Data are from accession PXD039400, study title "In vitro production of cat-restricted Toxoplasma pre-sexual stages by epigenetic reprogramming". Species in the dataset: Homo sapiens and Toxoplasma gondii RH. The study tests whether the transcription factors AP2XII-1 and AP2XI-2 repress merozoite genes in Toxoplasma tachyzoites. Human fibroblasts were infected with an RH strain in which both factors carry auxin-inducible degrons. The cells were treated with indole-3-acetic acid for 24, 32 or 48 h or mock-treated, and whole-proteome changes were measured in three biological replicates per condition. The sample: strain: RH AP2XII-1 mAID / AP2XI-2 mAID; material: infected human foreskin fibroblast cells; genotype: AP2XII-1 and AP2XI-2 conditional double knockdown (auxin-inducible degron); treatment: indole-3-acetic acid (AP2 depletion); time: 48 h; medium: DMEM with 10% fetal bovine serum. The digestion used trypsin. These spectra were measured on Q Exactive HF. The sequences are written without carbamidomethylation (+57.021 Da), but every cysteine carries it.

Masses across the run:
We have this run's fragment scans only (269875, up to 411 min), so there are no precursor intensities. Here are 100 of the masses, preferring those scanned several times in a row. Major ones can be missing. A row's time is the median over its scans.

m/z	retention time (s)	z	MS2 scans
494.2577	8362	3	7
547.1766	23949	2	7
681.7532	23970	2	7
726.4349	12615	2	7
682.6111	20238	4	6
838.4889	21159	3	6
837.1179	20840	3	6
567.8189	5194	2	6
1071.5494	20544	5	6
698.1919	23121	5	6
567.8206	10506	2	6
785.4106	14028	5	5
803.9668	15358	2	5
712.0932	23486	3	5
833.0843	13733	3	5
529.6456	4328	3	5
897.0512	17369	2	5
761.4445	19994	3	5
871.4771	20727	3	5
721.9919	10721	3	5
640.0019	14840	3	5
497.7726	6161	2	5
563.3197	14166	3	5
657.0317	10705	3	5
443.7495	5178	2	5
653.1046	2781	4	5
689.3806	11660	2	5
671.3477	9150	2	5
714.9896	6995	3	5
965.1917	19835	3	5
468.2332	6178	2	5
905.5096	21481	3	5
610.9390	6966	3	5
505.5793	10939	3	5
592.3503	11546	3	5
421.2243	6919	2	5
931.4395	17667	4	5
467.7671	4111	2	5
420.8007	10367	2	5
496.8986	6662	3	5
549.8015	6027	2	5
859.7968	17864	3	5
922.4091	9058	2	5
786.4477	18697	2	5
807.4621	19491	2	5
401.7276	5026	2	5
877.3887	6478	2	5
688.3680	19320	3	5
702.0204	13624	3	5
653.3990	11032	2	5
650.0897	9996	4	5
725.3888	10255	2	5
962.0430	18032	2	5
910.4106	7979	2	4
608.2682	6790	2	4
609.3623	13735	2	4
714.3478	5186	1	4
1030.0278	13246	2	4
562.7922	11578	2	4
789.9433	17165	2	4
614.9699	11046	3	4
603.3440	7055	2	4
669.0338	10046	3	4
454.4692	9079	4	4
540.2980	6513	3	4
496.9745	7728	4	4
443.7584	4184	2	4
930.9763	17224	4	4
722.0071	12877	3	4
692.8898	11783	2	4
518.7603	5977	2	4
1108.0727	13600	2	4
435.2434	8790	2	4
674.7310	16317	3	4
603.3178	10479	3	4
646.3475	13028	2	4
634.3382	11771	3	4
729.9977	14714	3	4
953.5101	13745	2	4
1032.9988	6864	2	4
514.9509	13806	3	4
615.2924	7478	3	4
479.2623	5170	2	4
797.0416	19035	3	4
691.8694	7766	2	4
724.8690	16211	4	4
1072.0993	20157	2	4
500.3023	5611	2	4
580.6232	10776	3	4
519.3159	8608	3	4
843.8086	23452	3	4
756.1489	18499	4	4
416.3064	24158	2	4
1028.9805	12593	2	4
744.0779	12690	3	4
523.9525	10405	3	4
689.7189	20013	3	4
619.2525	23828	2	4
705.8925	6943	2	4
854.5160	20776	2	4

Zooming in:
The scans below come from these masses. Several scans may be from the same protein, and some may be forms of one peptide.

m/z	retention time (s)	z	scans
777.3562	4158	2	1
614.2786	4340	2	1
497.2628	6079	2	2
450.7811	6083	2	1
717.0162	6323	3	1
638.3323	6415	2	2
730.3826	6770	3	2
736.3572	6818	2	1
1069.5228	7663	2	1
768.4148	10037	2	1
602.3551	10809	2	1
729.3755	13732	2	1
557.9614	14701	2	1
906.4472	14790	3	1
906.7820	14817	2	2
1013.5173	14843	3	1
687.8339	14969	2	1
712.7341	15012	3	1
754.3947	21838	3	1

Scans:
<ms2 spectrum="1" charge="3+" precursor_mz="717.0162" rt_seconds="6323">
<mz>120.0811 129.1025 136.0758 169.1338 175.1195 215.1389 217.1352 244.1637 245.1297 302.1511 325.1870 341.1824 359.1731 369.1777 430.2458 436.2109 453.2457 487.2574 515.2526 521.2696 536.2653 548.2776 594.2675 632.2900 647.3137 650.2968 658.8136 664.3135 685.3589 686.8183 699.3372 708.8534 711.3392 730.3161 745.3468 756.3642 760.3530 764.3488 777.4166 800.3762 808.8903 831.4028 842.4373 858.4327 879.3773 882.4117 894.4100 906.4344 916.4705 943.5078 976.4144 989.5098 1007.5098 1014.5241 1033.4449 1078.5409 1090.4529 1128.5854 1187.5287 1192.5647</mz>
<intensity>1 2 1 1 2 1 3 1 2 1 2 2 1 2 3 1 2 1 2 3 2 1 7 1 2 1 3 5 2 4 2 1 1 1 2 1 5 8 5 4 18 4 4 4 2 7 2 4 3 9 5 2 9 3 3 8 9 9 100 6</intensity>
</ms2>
Fragment matches: 175.1195 = y1, 521.2696 = y5, 764.3488 = y7, 879.3773 = y8, 976.4144 = y9, 1033.4449 = y10, 1187.5287 = y12, 594.2675 = y12^2+, 686.8183 = y14^2+, 760.3530 = y15^2+, 808.8903 = y16^2+, 882.4117 = y17^2+, 632.2900 = y6-18, 800.3762 = y16-17^2+, 369.1777 = b4-17, 515.2526 = b5-18, 711.3392 = p-17^3+, 245.1297 = internal-FP, 302.1511 = internal-PFG, 430.2458 = internal-PFGK, 120.0811 = imm. F
Interpretation: QGSLFPFGKPGGPDNEGTTSR 99%
Source protein: NAD(+) synthase (glutamine-hydrolyzing) (BN1205_017020, B9Q5R8, Toxoplasma gondii)

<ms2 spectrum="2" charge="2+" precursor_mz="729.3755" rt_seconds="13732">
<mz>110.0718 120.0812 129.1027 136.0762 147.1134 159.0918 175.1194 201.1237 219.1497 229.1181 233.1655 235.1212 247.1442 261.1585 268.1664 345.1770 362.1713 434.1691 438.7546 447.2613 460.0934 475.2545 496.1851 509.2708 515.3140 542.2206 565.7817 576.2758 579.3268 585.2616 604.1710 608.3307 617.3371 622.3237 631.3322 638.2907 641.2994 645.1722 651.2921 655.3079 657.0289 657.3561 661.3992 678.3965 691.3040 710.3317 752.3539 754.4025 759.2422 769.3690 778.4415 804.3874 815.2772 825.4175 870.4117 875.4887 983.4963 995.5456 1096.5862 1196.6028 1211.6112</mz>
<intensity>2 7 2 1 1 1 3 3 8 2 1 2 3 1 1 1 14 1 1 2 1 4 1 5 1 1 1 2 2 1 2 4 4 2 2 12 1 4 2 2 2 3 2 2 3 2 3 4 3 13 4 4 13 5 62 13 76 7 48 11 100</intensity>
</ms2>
Fragment matches: 175.1194 = y1, 769.3690 = y5, 870.4117 = y6, 983.4963 = y7, 1096.5862 = y8, 1211.6112 = y9, 247.1442 = b2, 362.1713 = b3, 475.2545 = b4, 638.2907 = y4-17, 219.1497 = a2, 447.2613 = a4, 201.1237 = internal-DI-28, 229.1181 = internal-DI, 434.1691 = internal-TNW[+31.9898], 496.1851 = internal-NW[+31.9898]Y, 120.0812 = imm. F, 136.0762 = imm. Y, 159.0918 = imm. W
Interpretation: FVDILTNW[+31.9898]YVR 85%
Source protein: Isoleucine--tRNA ligase, cytoplasmic (IARS1, P41252, Homo sapiens)

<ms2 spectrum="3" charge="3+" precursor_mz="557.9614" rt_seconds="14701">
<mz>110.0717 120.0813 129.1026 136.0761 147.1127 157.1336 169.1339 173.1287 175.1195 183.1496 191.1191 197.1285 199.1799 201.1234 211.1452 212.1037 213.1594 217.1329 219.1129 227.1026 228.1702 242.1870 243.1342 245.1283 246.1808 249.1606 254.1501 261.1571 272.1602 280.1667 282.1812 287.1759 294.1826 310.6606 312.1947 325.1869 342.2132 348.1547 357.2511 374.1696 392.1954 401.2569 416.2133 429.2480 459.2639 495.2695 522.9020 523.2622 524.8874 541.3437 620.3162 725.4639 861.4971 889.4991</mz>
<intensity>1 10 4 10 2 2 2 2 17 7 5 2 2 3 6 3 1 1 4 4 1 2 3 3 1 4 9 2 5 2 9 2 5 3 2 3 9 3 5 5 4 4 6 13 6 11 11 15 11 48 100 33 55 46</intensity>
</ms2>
Fragment matches: 175.1195 = y1, 523.2622 = y4, 620.3162 = y5, 310.6606 = y5^2+, 392.1954 = y6^2+, 889.4991 = b7, 245.1283 = y2-17, 861.4971 = a7, 120.0813 = imm. F, 136.0761 = imm. Y
Interpretation: FDLRPFLYPNFSR 90%
Source protein: NAD(+) synthase (glutamine-hydrolyzing) (BN1205_017020, B9Q5R8, Toxoplasma gondii)

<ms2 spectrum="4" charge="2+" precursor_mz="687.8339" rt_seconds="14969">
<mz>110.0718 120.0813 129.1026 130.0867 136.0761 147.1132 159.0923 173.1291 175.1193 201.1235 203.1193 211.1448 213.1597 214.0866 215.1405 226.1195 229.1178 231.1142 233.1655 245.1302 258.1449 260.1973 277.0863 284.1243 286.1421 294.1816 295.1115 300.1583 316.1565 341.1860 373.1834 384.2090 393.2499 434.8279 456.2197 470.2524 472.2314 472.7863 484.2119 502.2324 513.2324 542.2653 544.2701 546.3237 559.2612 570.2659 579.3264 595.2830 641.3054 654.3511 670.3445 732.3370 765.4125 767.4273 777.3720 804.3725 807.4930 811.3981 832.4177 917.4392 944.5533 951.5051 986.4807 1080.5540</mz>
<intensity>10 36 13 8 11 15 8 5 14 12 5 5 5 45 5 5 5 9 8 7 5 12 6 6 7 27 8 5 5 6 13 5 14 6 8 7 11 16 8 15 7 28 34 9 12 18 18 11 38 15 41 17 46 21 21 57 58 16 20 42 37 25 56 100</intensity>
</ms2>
Fragment matches: 147.1132 = y1, 294.1816 = y2, 393.2499 = y3, 579.3264 = y4, 765.4125 = y5, 951.5051 = y7, 1080.5540 = y8, 295.1115 = b2, 129.1026 = y1-18, 130.0867 = y1-17, 231.1142 = b2-64, 732.3370 = b6-64, 472.2314 = internal-VWW, 502.2324 = internal-ESVW, 120.0813 = imm. F, 159.0923 = imm. W
Interpretation: FM[+15.9949]ESVWWVFK 99%
Source protein: Isoleucine--tRNA ligase, cytoplasmic (IARS1, P41252, Homo sapiens)

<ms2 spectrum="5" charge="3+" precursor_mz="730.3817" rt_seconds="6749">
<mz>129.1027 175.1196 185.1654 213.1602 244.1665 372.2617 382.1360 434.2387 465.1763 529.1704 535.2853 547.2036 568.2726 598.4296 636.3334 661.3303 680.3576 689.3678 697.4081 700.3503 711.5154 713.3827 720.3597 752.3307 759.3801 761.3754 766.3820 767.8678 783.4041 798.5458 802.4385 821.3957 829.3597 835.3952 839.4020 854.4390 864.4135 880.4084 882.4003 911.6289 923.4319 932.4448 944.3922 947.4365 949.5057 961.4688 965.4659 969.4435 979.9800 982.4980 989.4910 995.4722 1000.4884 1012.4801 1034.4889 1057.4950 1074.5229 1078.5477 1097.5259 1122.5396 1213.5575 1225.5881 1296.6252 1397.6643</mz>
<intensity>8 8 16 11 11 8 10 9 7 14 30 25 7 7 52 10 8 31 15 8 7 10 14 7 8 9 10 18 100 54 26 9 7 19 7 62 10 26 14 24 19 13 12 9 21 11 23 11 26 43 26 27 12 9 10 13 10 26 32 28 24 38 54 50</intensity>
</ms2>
Fragment matches: 175.1196 = y1, 434.2387 = y4, 535.2853 = y5, 636.3334 = y6, 783.4041 = y7, 854.4390 = y8, 982.4980 = y9, 1097.5259 = y10, 1225.5881 = y11, 1296.6252 = y12, 1397.6643 = y13, 767.8678 = y14^2+, 932.4448 = y17^2+, 213.1602 = b2, 766.3820 = y7-17, 965.4659 = y9-17, 979.9800 = y18-18^2+, 185.1654 = a2
Interpretation: LVLSIEHTAQDQAFTTSATR 99%
Source protein: NAD(+) synthase (glutamine-hydrolyzing) (BN1205_017020, B9Q5R8, Toxoplasma gondii)

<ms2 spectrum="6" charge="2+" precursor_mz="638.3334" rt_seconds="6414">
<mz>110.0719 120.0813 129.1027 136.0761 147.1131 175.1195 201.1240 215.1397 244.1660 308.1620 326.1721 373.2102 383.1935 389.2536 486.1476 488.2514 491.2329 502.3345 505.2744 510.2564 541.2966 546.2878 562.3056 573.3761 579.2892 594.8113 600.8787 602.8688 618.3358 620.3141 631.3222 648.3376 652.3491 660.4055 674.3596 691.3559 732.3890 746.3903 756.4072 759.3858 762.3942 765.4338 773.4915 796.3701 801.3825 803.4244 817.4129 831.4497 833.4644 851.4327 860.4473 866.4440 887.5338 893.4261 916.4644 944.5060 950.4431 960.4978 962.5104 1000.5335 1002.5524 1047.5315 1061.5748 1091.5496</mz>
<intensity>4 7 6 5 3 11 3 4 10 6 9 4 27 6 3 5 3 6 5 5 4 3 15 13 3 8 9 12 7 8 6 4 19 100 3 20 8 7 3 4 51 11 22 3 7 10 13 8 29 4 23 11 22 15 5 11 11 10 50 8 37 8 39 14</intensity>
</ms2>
Fragment matches: 175.1195 = y1, 389.2536 = y3, 502.3345 = y4, 573.3761 = y5, 660.4055 = y6, 773.4915 = y7, 887.5338 = y8, 1002.5524 = y9, 486.1476 = b5-17
Interpretation: GSEDNISAILTR 99%
Source protein: protein-serine/threonine phosphatase (BN1205_104240, A0A0F7UXJ6, Toxoplasma gondii)

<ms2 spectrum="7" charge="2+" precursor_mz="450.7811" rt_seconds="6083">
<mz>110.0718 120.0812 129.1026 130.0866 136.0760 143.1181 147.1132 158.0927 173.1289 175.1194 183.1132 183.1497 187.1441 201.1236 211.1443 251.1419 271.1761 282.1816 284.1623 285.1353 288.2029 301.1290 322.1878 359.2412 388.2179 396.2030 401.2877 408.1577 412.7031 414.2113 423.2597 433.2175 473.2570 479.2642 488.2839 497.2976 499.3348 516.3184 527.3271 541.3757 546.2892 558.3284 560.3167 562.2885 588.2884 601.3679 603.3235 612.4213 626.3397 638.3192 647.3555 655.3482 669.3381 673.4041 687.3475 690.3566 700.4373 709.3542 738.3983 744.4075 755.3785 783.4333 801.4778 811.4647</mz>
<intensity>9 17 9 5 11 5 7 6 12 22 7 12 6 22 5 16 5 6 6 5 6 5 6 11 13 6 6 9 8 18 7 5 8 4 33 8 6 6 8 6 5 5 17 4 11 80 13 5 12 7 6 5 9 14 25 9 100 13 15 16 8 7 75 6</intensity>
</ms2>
Fragment matches: 175.1194 = y1, 288.2029 = y2, 359.2412 = y3, 488.2839 = y4, 601.3679 = y5, 700.4373 = y6, 801.4778 = y7, 201.1236 = b2, 158.0927 = y1-17, 271.1761 = y2-17, 183.1132 = b2-18, 282.1816 = b3-18, 173.1289 = a2
Interpretation: VTVLEALR 99%
Source protein: G-patch domain-containing protein (BN1205_022570, B6KJZ4, Toxoplasma gondii)

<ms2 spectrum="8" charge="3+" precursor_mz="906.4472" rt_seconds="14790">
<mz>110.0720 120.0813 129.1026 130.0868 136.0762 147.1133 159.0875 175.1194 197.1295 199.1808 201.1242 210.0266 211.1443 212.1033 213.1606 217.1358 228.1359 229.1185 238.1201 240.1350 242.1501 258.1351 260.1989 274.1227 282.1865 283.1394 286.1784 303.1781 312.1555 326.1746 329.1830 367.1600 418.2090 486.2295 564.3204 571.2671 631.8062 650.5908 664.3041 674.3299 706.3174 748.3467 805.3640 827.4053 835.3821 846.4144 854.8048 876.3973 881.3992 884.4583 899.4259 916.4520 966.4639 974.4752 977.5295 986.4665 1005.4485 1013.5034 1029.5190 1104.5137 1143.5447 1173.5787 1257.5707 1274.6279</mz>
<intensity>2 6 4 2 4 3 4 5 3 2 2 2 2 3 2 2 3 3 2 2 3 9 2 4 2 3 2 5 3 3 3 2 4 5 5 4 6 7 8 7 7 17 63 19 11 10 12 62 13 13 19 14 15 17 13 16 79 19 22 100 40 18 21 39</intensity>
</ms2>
Fragment matches: 175.1194 = y1, 303.1781 = y3, 418.2090 = y4, 748.3467 = y7, 805.3640 = y8, 876.3973 = y9, 1005.4485 = y10, 1104.5137 = y11, 1274.6279 = y13, 916.4520 = b9, 1029.5190 = b10, 1257.5707 = y13-17, 827.4053 = b8-18, 899.4259 = b9-17, 664.3041 = b13-17^2+, 201.1242 = internal-LD-28, 212.1033 = internal-PN, 213.1606 = internal-IV, 228.1359 = internal-AVG, 229.1185 = internal-LD, 274.1227 = internal-LC, 283.1394 = internal-PNA, 120.0813 = imm. F
Interpretation: SAFEKPNAALDEAVGIVEAGGLCDAGR 90%
Source protein: Phosphatidylinositol-4-phosphate 5-Kinase,putative (BN1205_006170, A0A0F7VEE6, Toxoplasma gondii)

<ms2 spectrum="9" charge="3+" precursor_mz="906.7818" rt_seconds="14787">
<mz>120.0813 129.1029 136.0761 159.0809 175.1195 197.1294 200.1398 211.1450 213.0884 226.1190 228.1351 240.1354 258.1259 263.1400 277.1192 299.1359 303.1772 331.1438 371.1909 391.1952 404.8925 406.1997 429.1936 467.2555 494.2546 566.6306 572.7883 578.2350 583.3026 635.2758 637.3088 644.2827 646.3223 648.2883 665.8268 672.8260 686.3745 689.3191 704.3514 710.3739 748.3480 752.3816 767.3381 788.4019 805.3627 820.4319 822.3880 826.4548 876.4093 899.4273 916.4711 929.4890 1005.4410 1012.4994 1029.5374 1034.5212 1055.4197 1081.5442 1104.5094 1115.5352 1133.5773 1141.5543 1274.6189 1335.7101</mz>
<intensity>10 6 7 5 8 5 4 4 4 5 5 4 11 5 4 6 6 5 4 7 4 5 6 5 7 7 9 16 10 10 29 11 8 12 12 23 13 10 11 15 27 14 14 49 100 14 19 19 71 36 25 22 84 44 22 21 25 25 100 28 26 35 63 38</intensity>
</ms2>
Fragment matches: 175.1195 = y1, 303.1772 = y3, 578.2350 = y5, 748.3480 = y7, 805.3627 = y8, 876.4093 = y9, 1005.4410 = y10, 1104.5094 = y11, 1274.6189 = y13, 1029.5374 = b10, 572.7883 = b11^2+, 637.3088 = b12^2+, 672.8260 = b13^2+, 899.4273 = b9-17, 1012.4994 = b10-17, 1141.5543 = b23-18^2+, 228.1351 = internal-AVG, 277.1192 = internal-FE, 331.1438 = internal-GLC, 371.1909 = internal-AALD, 120.0813 = imm. F
Interpretation: SAFEKPNAALDEAVGIVEAGGLCDAGR isolated at M+1 99%
Source protein: Phosphatidylinositol-4-phosphate 5-Kinase,putative (BN1205_006170, A0A0F7VEE6, Toxoplasma gondii)

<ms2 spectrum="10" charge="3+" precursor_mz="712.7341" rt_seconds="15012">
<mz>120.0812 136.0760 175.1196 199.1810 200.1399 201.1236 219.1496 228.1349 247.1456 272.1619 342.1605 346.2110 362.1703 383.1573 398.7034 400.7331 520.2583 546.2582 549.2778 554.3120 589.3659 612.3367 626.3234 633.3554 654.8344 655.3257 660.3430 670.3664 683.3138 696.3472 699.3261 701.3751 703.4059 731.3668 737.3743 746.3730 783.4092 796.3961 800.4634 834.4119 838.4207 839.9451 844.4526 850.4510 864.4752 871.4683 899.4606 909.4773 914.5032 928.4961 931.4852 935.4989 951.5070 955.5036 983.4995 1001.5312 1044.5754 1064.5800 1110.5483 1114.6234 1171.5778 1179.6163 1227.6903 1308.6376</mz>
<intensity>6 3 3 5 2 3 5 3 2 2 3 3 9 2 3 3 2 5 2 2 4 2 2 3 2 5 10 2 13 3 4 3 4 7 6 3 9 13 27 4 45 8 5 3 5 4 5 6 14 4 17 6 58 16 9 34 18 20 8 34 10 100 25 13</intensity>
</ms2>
Fragment matches: 175.1196 = y1, 589.3659 = y5, 703.4059 = y6, 800.4634 = y7, 400.7331 = y7^2+, 914.5032 = y8, 1001.5312 = y9, 1114.6234 = y10, 1227.6903 = y11, 871.4683 = y15^2+, 955.5036 = y17^2+, 909.4773 = b8, 660.3430 = b12-17^2+, 199.1810 = a2, 546.2582 = internal-PAYVD, 683.3138 = internal-PAYVDH, 136.0760 = imm. Y
Interpretation: ILPAYVDHLLSNPNSLLTR 99%
Source protein: Phosphatidylinositol-4-phosphate 5-Kinase,putative (BN1205_006170, A0A0F7VEE6, Toxoplasma gondii)
Probable co-eluting peptide: FVDILTNWYVR (2+, m/z 713.38): 247.1456 = b2, 362.1703 = b3, 737.3743 = y5, 838.4207 = y6, 951.5070 = y7, 1064.5800 = y8, 1179.6163 = y9

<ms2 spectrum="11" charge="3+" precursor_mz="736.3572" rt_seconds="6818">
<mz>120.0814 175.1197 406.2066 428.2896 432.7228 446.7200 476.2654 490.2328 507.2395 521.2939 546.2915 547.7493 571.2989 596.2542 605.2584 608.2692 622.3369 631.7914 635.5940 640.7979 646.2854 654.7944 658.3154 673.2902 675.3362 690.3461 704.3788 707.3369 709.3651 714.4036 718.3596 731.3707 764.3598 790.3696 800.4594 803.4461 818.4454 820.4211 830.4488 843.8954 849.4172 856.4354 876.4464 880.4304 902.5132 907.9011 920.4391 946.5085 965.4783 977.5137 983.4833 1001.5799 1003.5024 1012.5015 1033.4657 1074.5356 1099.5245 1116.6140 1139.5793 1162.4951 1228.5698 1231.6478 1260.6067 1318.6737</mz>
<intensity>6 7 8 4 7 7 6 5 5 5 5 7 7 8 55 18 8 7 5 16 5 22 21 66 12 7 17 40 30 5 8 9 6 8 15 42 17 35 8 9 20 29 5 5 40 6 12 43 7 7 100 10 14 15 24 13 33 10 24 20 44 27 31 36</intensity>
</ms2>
Fragment matches: 175.1197 = y1, 546.2915 = y4, 675.3362 = y5, 790.3696 = y6, 1033.4657 = y8, 1162.4951 = y9, 818.4454 = b7, 946.5085 = b8, 709.3651 = b12^2+, 658.3154 = y5-17
Interpretation: EIHPLLDQVEENDEEEIR 90%
Source protein: protein-serine/threonine phosphatase (BN1205_104240, A0A0F7UXJ6, Toxoplasma gondii)

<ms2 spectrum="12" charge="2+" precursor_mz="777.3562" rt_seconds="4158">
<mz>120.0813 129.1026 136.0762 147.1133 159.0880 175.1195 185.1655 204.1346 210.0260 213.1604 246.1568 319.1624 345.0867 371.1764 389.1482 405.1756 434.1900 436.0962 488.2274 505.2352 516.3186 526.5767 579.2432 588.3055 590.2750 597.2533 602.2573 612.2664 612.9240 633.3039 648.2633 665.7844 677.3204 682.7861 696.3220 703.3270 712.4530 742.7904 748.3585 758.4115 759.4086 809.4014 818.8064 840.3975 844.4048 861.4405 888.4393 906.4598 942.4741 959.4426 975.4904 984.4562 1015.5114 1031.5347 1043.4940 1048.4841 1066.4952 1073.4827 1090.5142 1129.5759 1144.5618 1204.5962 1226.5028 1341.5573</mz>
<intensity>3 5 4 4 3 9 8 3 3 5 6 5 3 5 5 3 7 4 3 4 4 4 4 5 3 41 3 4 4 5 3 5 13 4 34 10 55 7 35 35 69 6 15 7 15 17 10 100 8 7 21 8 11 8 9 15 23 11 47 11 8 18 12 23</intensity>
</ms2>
Fragment matches: 147.1133 = y1, 204.1346 = y2, 319.1624 = y3, 434.1900 = y4, 597.2533 = y5, 696.3220 = y6, 809.4014 = y7, 906.4598 = y8, 1066.4952 = y9, 1341.5573 = y11, 213.1604 = b2, 129.1026 = y1-18, 579.2432 = y5-18, 1048.4841 = y9-18, 185.1655 = a2, 371.1764 = internal-CPI, 389.1482 = internal-LDC, 436.0962 = internal-DCC, 588.3055 = internal-PIVYD, 703.3270 = internal-PIVYDD, 136.0762 = imm. Y
Interpretation: VLDCCPIVYDDGK 99%
Source protein: Uncharacterized protein (BN1205_043560, A0A125YFK4, Toxoplasma gondii)

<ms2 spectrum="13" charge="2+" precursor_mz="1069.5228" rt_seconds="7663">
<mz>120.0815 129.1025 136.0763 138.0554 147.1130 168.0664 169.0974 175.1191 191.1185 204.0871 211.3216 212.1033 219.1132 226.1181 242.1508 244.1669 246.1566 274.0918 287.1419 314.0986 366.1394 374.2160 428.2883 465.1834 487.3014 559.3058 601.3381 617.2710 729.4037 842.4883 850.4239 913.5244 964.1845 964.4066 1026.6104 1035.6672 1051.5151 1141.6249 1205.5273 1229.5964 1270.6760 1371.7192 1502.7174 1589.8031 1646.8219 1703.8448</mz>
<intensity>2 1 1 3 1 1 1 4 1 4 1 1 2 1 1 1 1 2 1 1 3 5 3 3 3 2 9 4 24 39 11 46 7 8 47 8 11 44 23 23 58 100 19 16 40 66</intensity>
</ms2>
Fragment matches: 175.1191 = y1, 246.1566 = y2, 374.2160 = y3, 487.3014 = y4, 601.3381 = y5, 729.4037 = y6, 842.4883 = y7, 913.5244 = y8, 1026.6104 = y9, 1141.6249 = y10, 1270.6760 = y11, 1371.7192 = y12, 1589.8031 = y14, 1646.8219 = y15, 1703.8448 = y16, 219.1132 = b2, 617.2710 = b7-18, 191.1185 = a2, 242.1508 = internal-LQ, 120.0815 = imm. F
Interpretation: FASQGGSMTEDLALQNIQAR isolated at M+1 99%
Source protein: NAD(+) synthase (glutamine-hydrolyzing) (BN1205_017020, B9Q5R8, Toxoplasma gondii)

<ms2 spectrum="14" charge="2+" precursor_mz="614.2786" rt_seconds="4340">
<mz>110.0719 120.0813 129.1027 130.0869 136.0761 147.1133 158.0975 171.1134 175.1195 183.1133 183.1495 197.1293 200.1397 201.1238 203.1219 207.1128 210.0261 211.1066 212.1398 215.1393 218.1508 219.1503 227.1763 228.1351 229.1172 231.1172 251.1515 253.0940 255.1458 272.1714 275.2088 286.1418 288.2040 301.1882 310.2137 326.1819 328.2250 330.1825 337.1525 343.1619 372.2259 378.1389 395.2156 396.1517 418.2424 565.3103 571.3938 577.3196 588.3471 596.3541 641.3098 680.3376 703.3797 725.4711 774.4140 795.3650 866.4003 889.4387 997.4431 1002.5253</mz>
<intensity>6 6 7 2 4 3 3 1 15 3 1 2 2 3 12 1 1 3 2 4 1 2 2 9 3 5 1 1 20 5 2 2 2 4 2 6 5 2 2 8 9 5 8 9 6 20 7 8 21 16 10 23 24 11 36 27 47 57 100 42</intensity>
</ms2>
Fragment matches: 175.1195 = y1, 565.3103 = y4, 680.3376 = y5, 795.3650 = y6, 866.4003 = y7, 997.4431 = y8, 231.1172 = b2, 203.1219 = a2, 343.1619 = internal-DLN, 136.0761 = imm. Y
Interpretation: MVMADDLNYR 99%
Source protein: NAD(+) synthase (glutamine-hydrolyzing) (BN1205_017020, B9Q5R8, Toxoplasma gondii)

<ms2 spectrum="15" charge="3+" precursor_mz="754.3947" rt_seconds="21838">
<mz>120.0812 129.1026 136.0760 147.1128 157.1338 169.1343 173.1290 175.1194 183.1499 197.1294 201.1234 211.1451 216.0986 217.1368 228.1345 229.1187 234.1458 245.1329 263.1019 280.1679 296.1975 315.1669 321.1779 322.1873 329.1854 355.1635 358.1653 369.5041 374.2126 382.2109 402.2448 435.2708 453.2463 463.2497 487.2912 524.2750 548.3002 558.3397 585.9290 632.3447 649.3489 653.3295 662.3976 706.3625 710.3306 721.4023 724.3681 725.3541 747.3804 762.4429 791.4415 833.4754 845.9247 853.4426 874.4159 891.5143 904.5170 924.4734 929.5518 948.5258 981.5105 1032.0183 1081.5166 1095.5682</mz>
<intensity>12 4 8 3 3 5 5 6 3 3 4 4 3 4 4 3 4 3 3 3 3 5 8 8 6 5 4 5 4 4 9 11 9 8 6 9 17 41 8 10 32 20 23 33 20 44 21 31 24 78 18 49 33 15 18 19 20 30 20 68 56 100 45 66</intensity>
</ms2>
Fragment matches: 147.1128 = y1, 234.1458 = y2, 321.1779 = y3, 548.3002 = y5, 649.3489 = y6, 762.4429 = y7, 833.4754 = y8, 1095.5682 = y10, 201.1234 = b2, 853.4426 = b9, 924.4734 = b10, 129.1026 = y1-18, 280.1679 = b3-18, 173.1290 = a2, 315.1669 = internal-NLS, 382.2109 = internal-PVGQ, 453.2463 = internal-PVGQA, 120.0812 = imm. F
Interpretation: LSPVGQAAEALEDFALTNLSSK 99%
Source protein: Phosphatidylinositol-4-phosphate 5-Kinase,putative (BN1205_006170, A0A0F7VEE6, Toxoplasma gondii)

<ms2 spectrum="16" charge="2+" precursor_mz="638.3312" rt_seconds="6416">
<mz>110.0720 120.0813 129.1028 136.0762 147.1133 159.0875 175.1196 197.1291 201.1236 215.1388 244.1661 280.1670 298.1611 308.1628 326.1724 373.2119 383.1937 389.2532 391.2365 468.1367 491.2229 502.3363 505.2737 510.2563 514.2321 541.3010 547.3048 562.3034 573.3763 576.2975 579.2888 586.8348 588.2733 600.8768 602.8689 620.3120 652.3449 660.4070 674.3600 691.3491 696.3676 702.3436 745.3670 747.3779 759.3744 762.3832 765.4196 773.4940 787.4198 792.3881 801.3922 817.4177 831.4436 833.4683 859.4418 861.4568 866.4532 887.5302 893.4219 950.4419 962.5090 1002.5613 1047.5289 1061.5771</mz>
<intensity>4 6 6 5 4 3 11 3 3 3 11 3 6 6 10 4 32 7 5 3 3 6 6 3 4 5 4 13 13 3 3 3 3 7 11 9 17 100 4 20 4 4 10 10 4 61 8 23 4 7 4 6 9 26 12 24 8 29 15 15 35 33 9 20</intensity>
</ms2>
The same precursor as scan 6 and at about the same time. Recurring here: scan 6's y1, y3, y4, y5, y6, y7, y8 and y9.
Fragment matches: 175.1196 = y1, 389.2532 = y3, 502.3363 = y4, 573.3763 = y5, 660.4070 = y6, 773.4940 = y7, 887.5302 = y8, 1002.5613 = y9
Interpretation: GSEDNISAILTR 99%
Source protein: protein-serine/threonine phosphatase (BN1205_104240, A0A0F7UXJ6, Toxoplasma gondii)

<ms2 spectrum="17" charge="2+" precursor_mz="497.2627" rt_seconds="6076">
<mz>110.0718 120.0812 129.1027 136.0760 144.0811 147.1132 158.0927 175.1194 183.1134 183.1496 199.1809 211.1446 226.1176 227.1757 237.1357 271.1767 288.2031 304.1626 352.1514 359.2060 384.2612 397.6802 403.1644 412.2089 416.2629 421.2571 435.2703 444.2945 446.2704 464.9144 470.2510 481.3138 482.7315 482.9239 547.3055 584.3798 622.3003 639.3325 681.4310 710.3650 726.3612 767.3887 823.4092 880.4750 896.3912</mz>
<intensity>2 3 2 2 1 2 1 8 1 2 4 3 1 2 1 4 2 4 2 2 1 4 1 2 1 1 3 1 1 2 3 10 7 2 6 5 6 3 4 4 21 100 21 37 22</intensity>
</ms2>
Fragment matches: 175.1194 = y1, 421.2571 = y3, 639.3325 = y4, 726.3612 = y5, 823.4092 = y6, 412.2089 = y6^2+, 158.0927 = y1-17, 622.3003 = y4-17, 403.1644 = internal-PSW[+31.9898], 120.0812 = imm. F
Interpretation: AVPSW[+31.9898]FVR 90%
Source protein: Isoleucine--tRNA ligase, cytoplasmic (IARS1, P41252, Homo sapiens)

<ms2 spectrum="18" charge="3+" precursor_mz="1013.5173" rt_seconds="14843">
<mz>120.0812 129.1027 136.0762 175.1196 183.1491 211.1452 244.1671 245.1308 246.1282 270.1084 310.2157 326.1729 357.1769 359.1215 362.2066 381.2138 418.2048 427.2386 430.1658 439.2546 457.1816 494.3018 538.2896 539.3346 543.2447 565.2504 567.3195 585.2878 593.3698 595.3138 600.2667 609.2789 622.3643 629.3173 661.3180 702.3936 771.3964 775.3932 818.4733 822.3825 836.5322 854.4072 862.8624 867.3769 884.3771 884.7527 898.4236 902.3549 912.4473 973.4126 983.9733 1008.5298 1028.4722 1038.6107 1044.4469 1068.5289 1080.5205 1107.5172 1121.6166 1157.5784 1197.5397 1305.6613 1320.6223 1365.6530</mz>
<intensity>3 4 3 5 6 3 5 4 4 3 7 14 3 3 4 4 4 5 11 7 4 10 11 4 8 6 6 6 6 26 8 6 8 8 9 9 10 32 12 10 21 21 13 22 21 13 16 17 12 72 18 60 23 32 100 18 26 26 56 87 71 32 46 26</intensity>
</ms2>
Fragment matches: no ion series assigned
Interpretation: unidentified

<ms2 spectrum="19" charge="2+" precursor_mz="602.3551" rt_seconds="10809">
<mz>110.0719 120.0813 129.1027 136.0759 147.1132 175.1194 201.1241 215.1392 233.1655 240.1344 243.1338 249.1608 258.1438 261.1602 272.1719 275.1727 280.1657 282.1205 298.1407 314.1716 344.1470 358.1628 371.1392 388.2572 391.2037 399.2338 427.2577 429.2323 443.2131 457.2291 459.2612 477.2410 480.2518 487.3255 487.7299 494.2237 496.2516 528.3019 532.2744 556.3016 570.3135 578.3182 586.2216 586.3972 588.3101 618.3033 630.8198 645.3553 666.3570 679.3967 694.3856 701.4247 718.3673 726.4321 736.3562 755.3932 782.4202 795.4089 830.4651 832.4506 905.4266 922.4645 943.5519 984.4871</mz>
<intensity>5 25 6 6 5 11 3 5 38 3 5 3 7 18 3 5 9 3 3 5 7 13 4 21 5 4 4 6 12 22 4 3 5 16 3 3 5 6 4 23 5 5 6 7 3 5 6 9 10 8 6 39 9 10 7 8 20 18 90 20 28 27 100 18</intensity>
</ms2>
Fragment matches: 147.1132 = y1, 275.1727 = y2, 388.2572 = y3, 487.3255 = y4, 586.3972 = y5, 701.4247 = y6, 830.4651 = y7, 943.5519 = y8, 261.1602 = b2, 129.1027 = y1-18, 258.1438 = y2-17, 233.1655 = a2, 215.1392 = internal-IE-28, 243.1338 = internal-IE, 314.1716 = internal-DVV, 344.1470 = internal-EDV, 358.1628 = internal-IED, 427.2577 = internal-DVVL, 443.2131 = internal-EDVV, 457.2291 = internal-IEDV, 120.0813 = imm. F
Interpretation: FLIEDVVLQK 99%
Source protein: G-patch domain-containing protein (BN1205_022570, B6KJZ4, Toxoplasma gondii)

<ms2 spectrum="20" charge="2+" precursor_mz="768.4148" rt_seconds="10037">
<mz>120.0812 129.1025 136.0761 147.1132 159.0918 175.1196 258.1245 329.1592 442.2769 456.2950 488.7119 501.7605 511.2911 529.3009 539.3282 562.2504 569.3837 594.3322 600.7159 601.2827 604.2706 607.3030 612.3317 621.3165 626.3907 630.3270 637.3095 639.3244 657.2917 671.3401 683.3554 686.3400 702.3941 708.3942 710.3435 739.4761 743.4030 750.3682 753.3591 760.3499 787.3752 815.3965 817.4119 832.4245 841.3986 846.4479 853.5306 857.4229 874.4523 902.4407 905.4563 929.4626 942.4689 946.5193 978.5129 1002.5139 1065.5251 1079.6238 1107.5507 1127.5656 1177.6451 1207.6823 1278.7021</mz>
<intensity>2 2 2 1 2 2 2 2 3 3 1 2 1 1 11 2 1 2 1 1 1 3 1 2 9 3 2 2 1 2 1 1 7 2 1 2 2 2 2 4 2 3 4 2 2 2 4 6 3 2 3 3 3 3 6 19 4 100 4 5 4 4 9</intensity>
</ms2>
Fragment matches: 175.1196 = y1, 456.2950 = y4, 569.3837 = y5, 626.3907 = y6, 739.4761 = y7, 853.5306 = y8, 1079.6238 = y10, 1207.6823 = y11, 1278.7021 = y12, 258.1245 = b2, 329.1592 = b3, 159.0918 = imm. W
Interpretation: WAAQPENLGLPALR 90%
Source protein: NAD(+) synthase (glutamine-hydrolyzing) (BN1205_017020, B9Q5R8, Toxoplasma gondii)

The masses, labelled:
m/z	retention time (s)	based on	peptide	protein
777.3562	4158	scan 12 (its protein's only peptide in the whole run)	VLDCCPIVYDDGK	Uncharacterized protein (A0A125YFK4) (rests on one peptide)
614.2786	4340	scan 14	MVMADDLNYR	NAD(+) synthase (glutamine-hydrolyzing) (B9Q5R8)
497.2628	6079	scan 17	AVPSW[+31.9898]FVR	IARS1
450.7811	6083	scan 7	VTVLEALR	G-patch domain-containing protein (B6KJZ4)
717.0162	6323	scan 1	QGSLFPFGKPGGPDNEGTTSR	NAD(+) synthase (glutamine-hydrolyzing) (B9Q5R8)
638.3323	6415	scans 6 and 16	GSEDNISAILTR	protein-serine/threonine phosphatase (A0A0F7UXJ6)
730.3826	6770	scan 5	LVLSIEHTAQDQAFTTSATR	NAD(+) synthase (glutamine-hydrolyzing) (B9Q5R8)
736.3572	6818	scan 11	EIHPLLDQVEENDEEEIR	protein-serine/threonine phosphatase (A0A0F7UXJ6)
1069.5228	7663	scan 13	FASQGGSMTEDLALQNIQAR isolated at M+1	NAD(+) synthase (glutamine-hydrolyzing) (B9Q5R8)
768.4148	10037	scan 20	WAAQPENLGLPALR	NAD(+) synthase (glutamine-hydrolyzing) (B9Q5R8)
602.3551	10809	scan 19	FLIEDVVLQK	G-patch domain-containing protein (B6KJZ4)
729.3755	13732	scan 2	FVDILTNW[+31.9898]YVR	IARS1
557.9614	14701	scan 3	FDLRPFLYPNFSR	NAD(+) synthase (glutamine-hydrolyzing) (B9Q5R8)
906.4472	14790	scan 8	SAFEKPNAALDEAVGIVEAGGLCDAGR	Phosphatidylinositol-4-phosphate 5-Kinase,putative (A0A0F7VEE6)
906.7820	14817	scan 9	SAFEKPNAALDEAVGIVEAGGLCDAGR isolated at M+1	Phosphatidylinositol-4-phosphate 5-Kinase,putative (A0A0F7VEE6)
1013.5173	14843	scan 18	no label	-
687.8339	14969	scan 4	FM[+15.9949]ESVWWVFK	IARS1
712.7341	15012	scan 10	ILPAYVDHLLSNPNSLLTR	Phosphatidylinositol-4-phosphate 5-Kinase,putative (A0A0F7VEE6)
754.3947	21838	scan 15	LSPVGQAAEALEDFALTNLSSK	Phosphatidylinositol-4-phosphate 5-Kinase,putative (A0A0F7VEE6)

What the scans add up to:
- Scans 1, 3, 5, 13, 14 and 20: 6 peptides of NAD(+) synthase (glutamine-hydrolyzing) (BN1205_017020, B9Q5R8, Toxoplasma gondii). These scans cover residues 144-153, 553-572, 601-621, 670-683, 787-799 and 807-826 of its 862 residues.
- Scans 2, 4 and 17: 3 peptides of Isoleucine--tRNA ligase, cytoplasmic (IARS1, P41252, Homo sapiens). These scans cover residues 155-164, 411-418 and 726-736 of its 1262 residues.
- Scans 6, 11 and 16: 2 peptides of protein-serine/threonine phosphatase (BN1205_104240, A0A0F7UXJ6, Toxoplasma gondii). These scans cover residues 932-949 and 1142-1153 of its 1198 residues.
- Scans 7 and 19: 2 peptides of G-patch domain-containing protein (BN1205_022570, B6KJZ4, Toxoplasma gondii). These scans cover residues 955-962 and 1034-1043 of its 1415 residues.
- Scans 8, 9, 10 and 15: 3 peptides of Phosphatidylinositol-4-phosphate 5-Kinase,putative (BN1205_006170, A0A0F7VEE6, Toxoplasma gondii). These scans cover residues 888-909, 1095-1113 and 2007-2033 of its 2153 residues.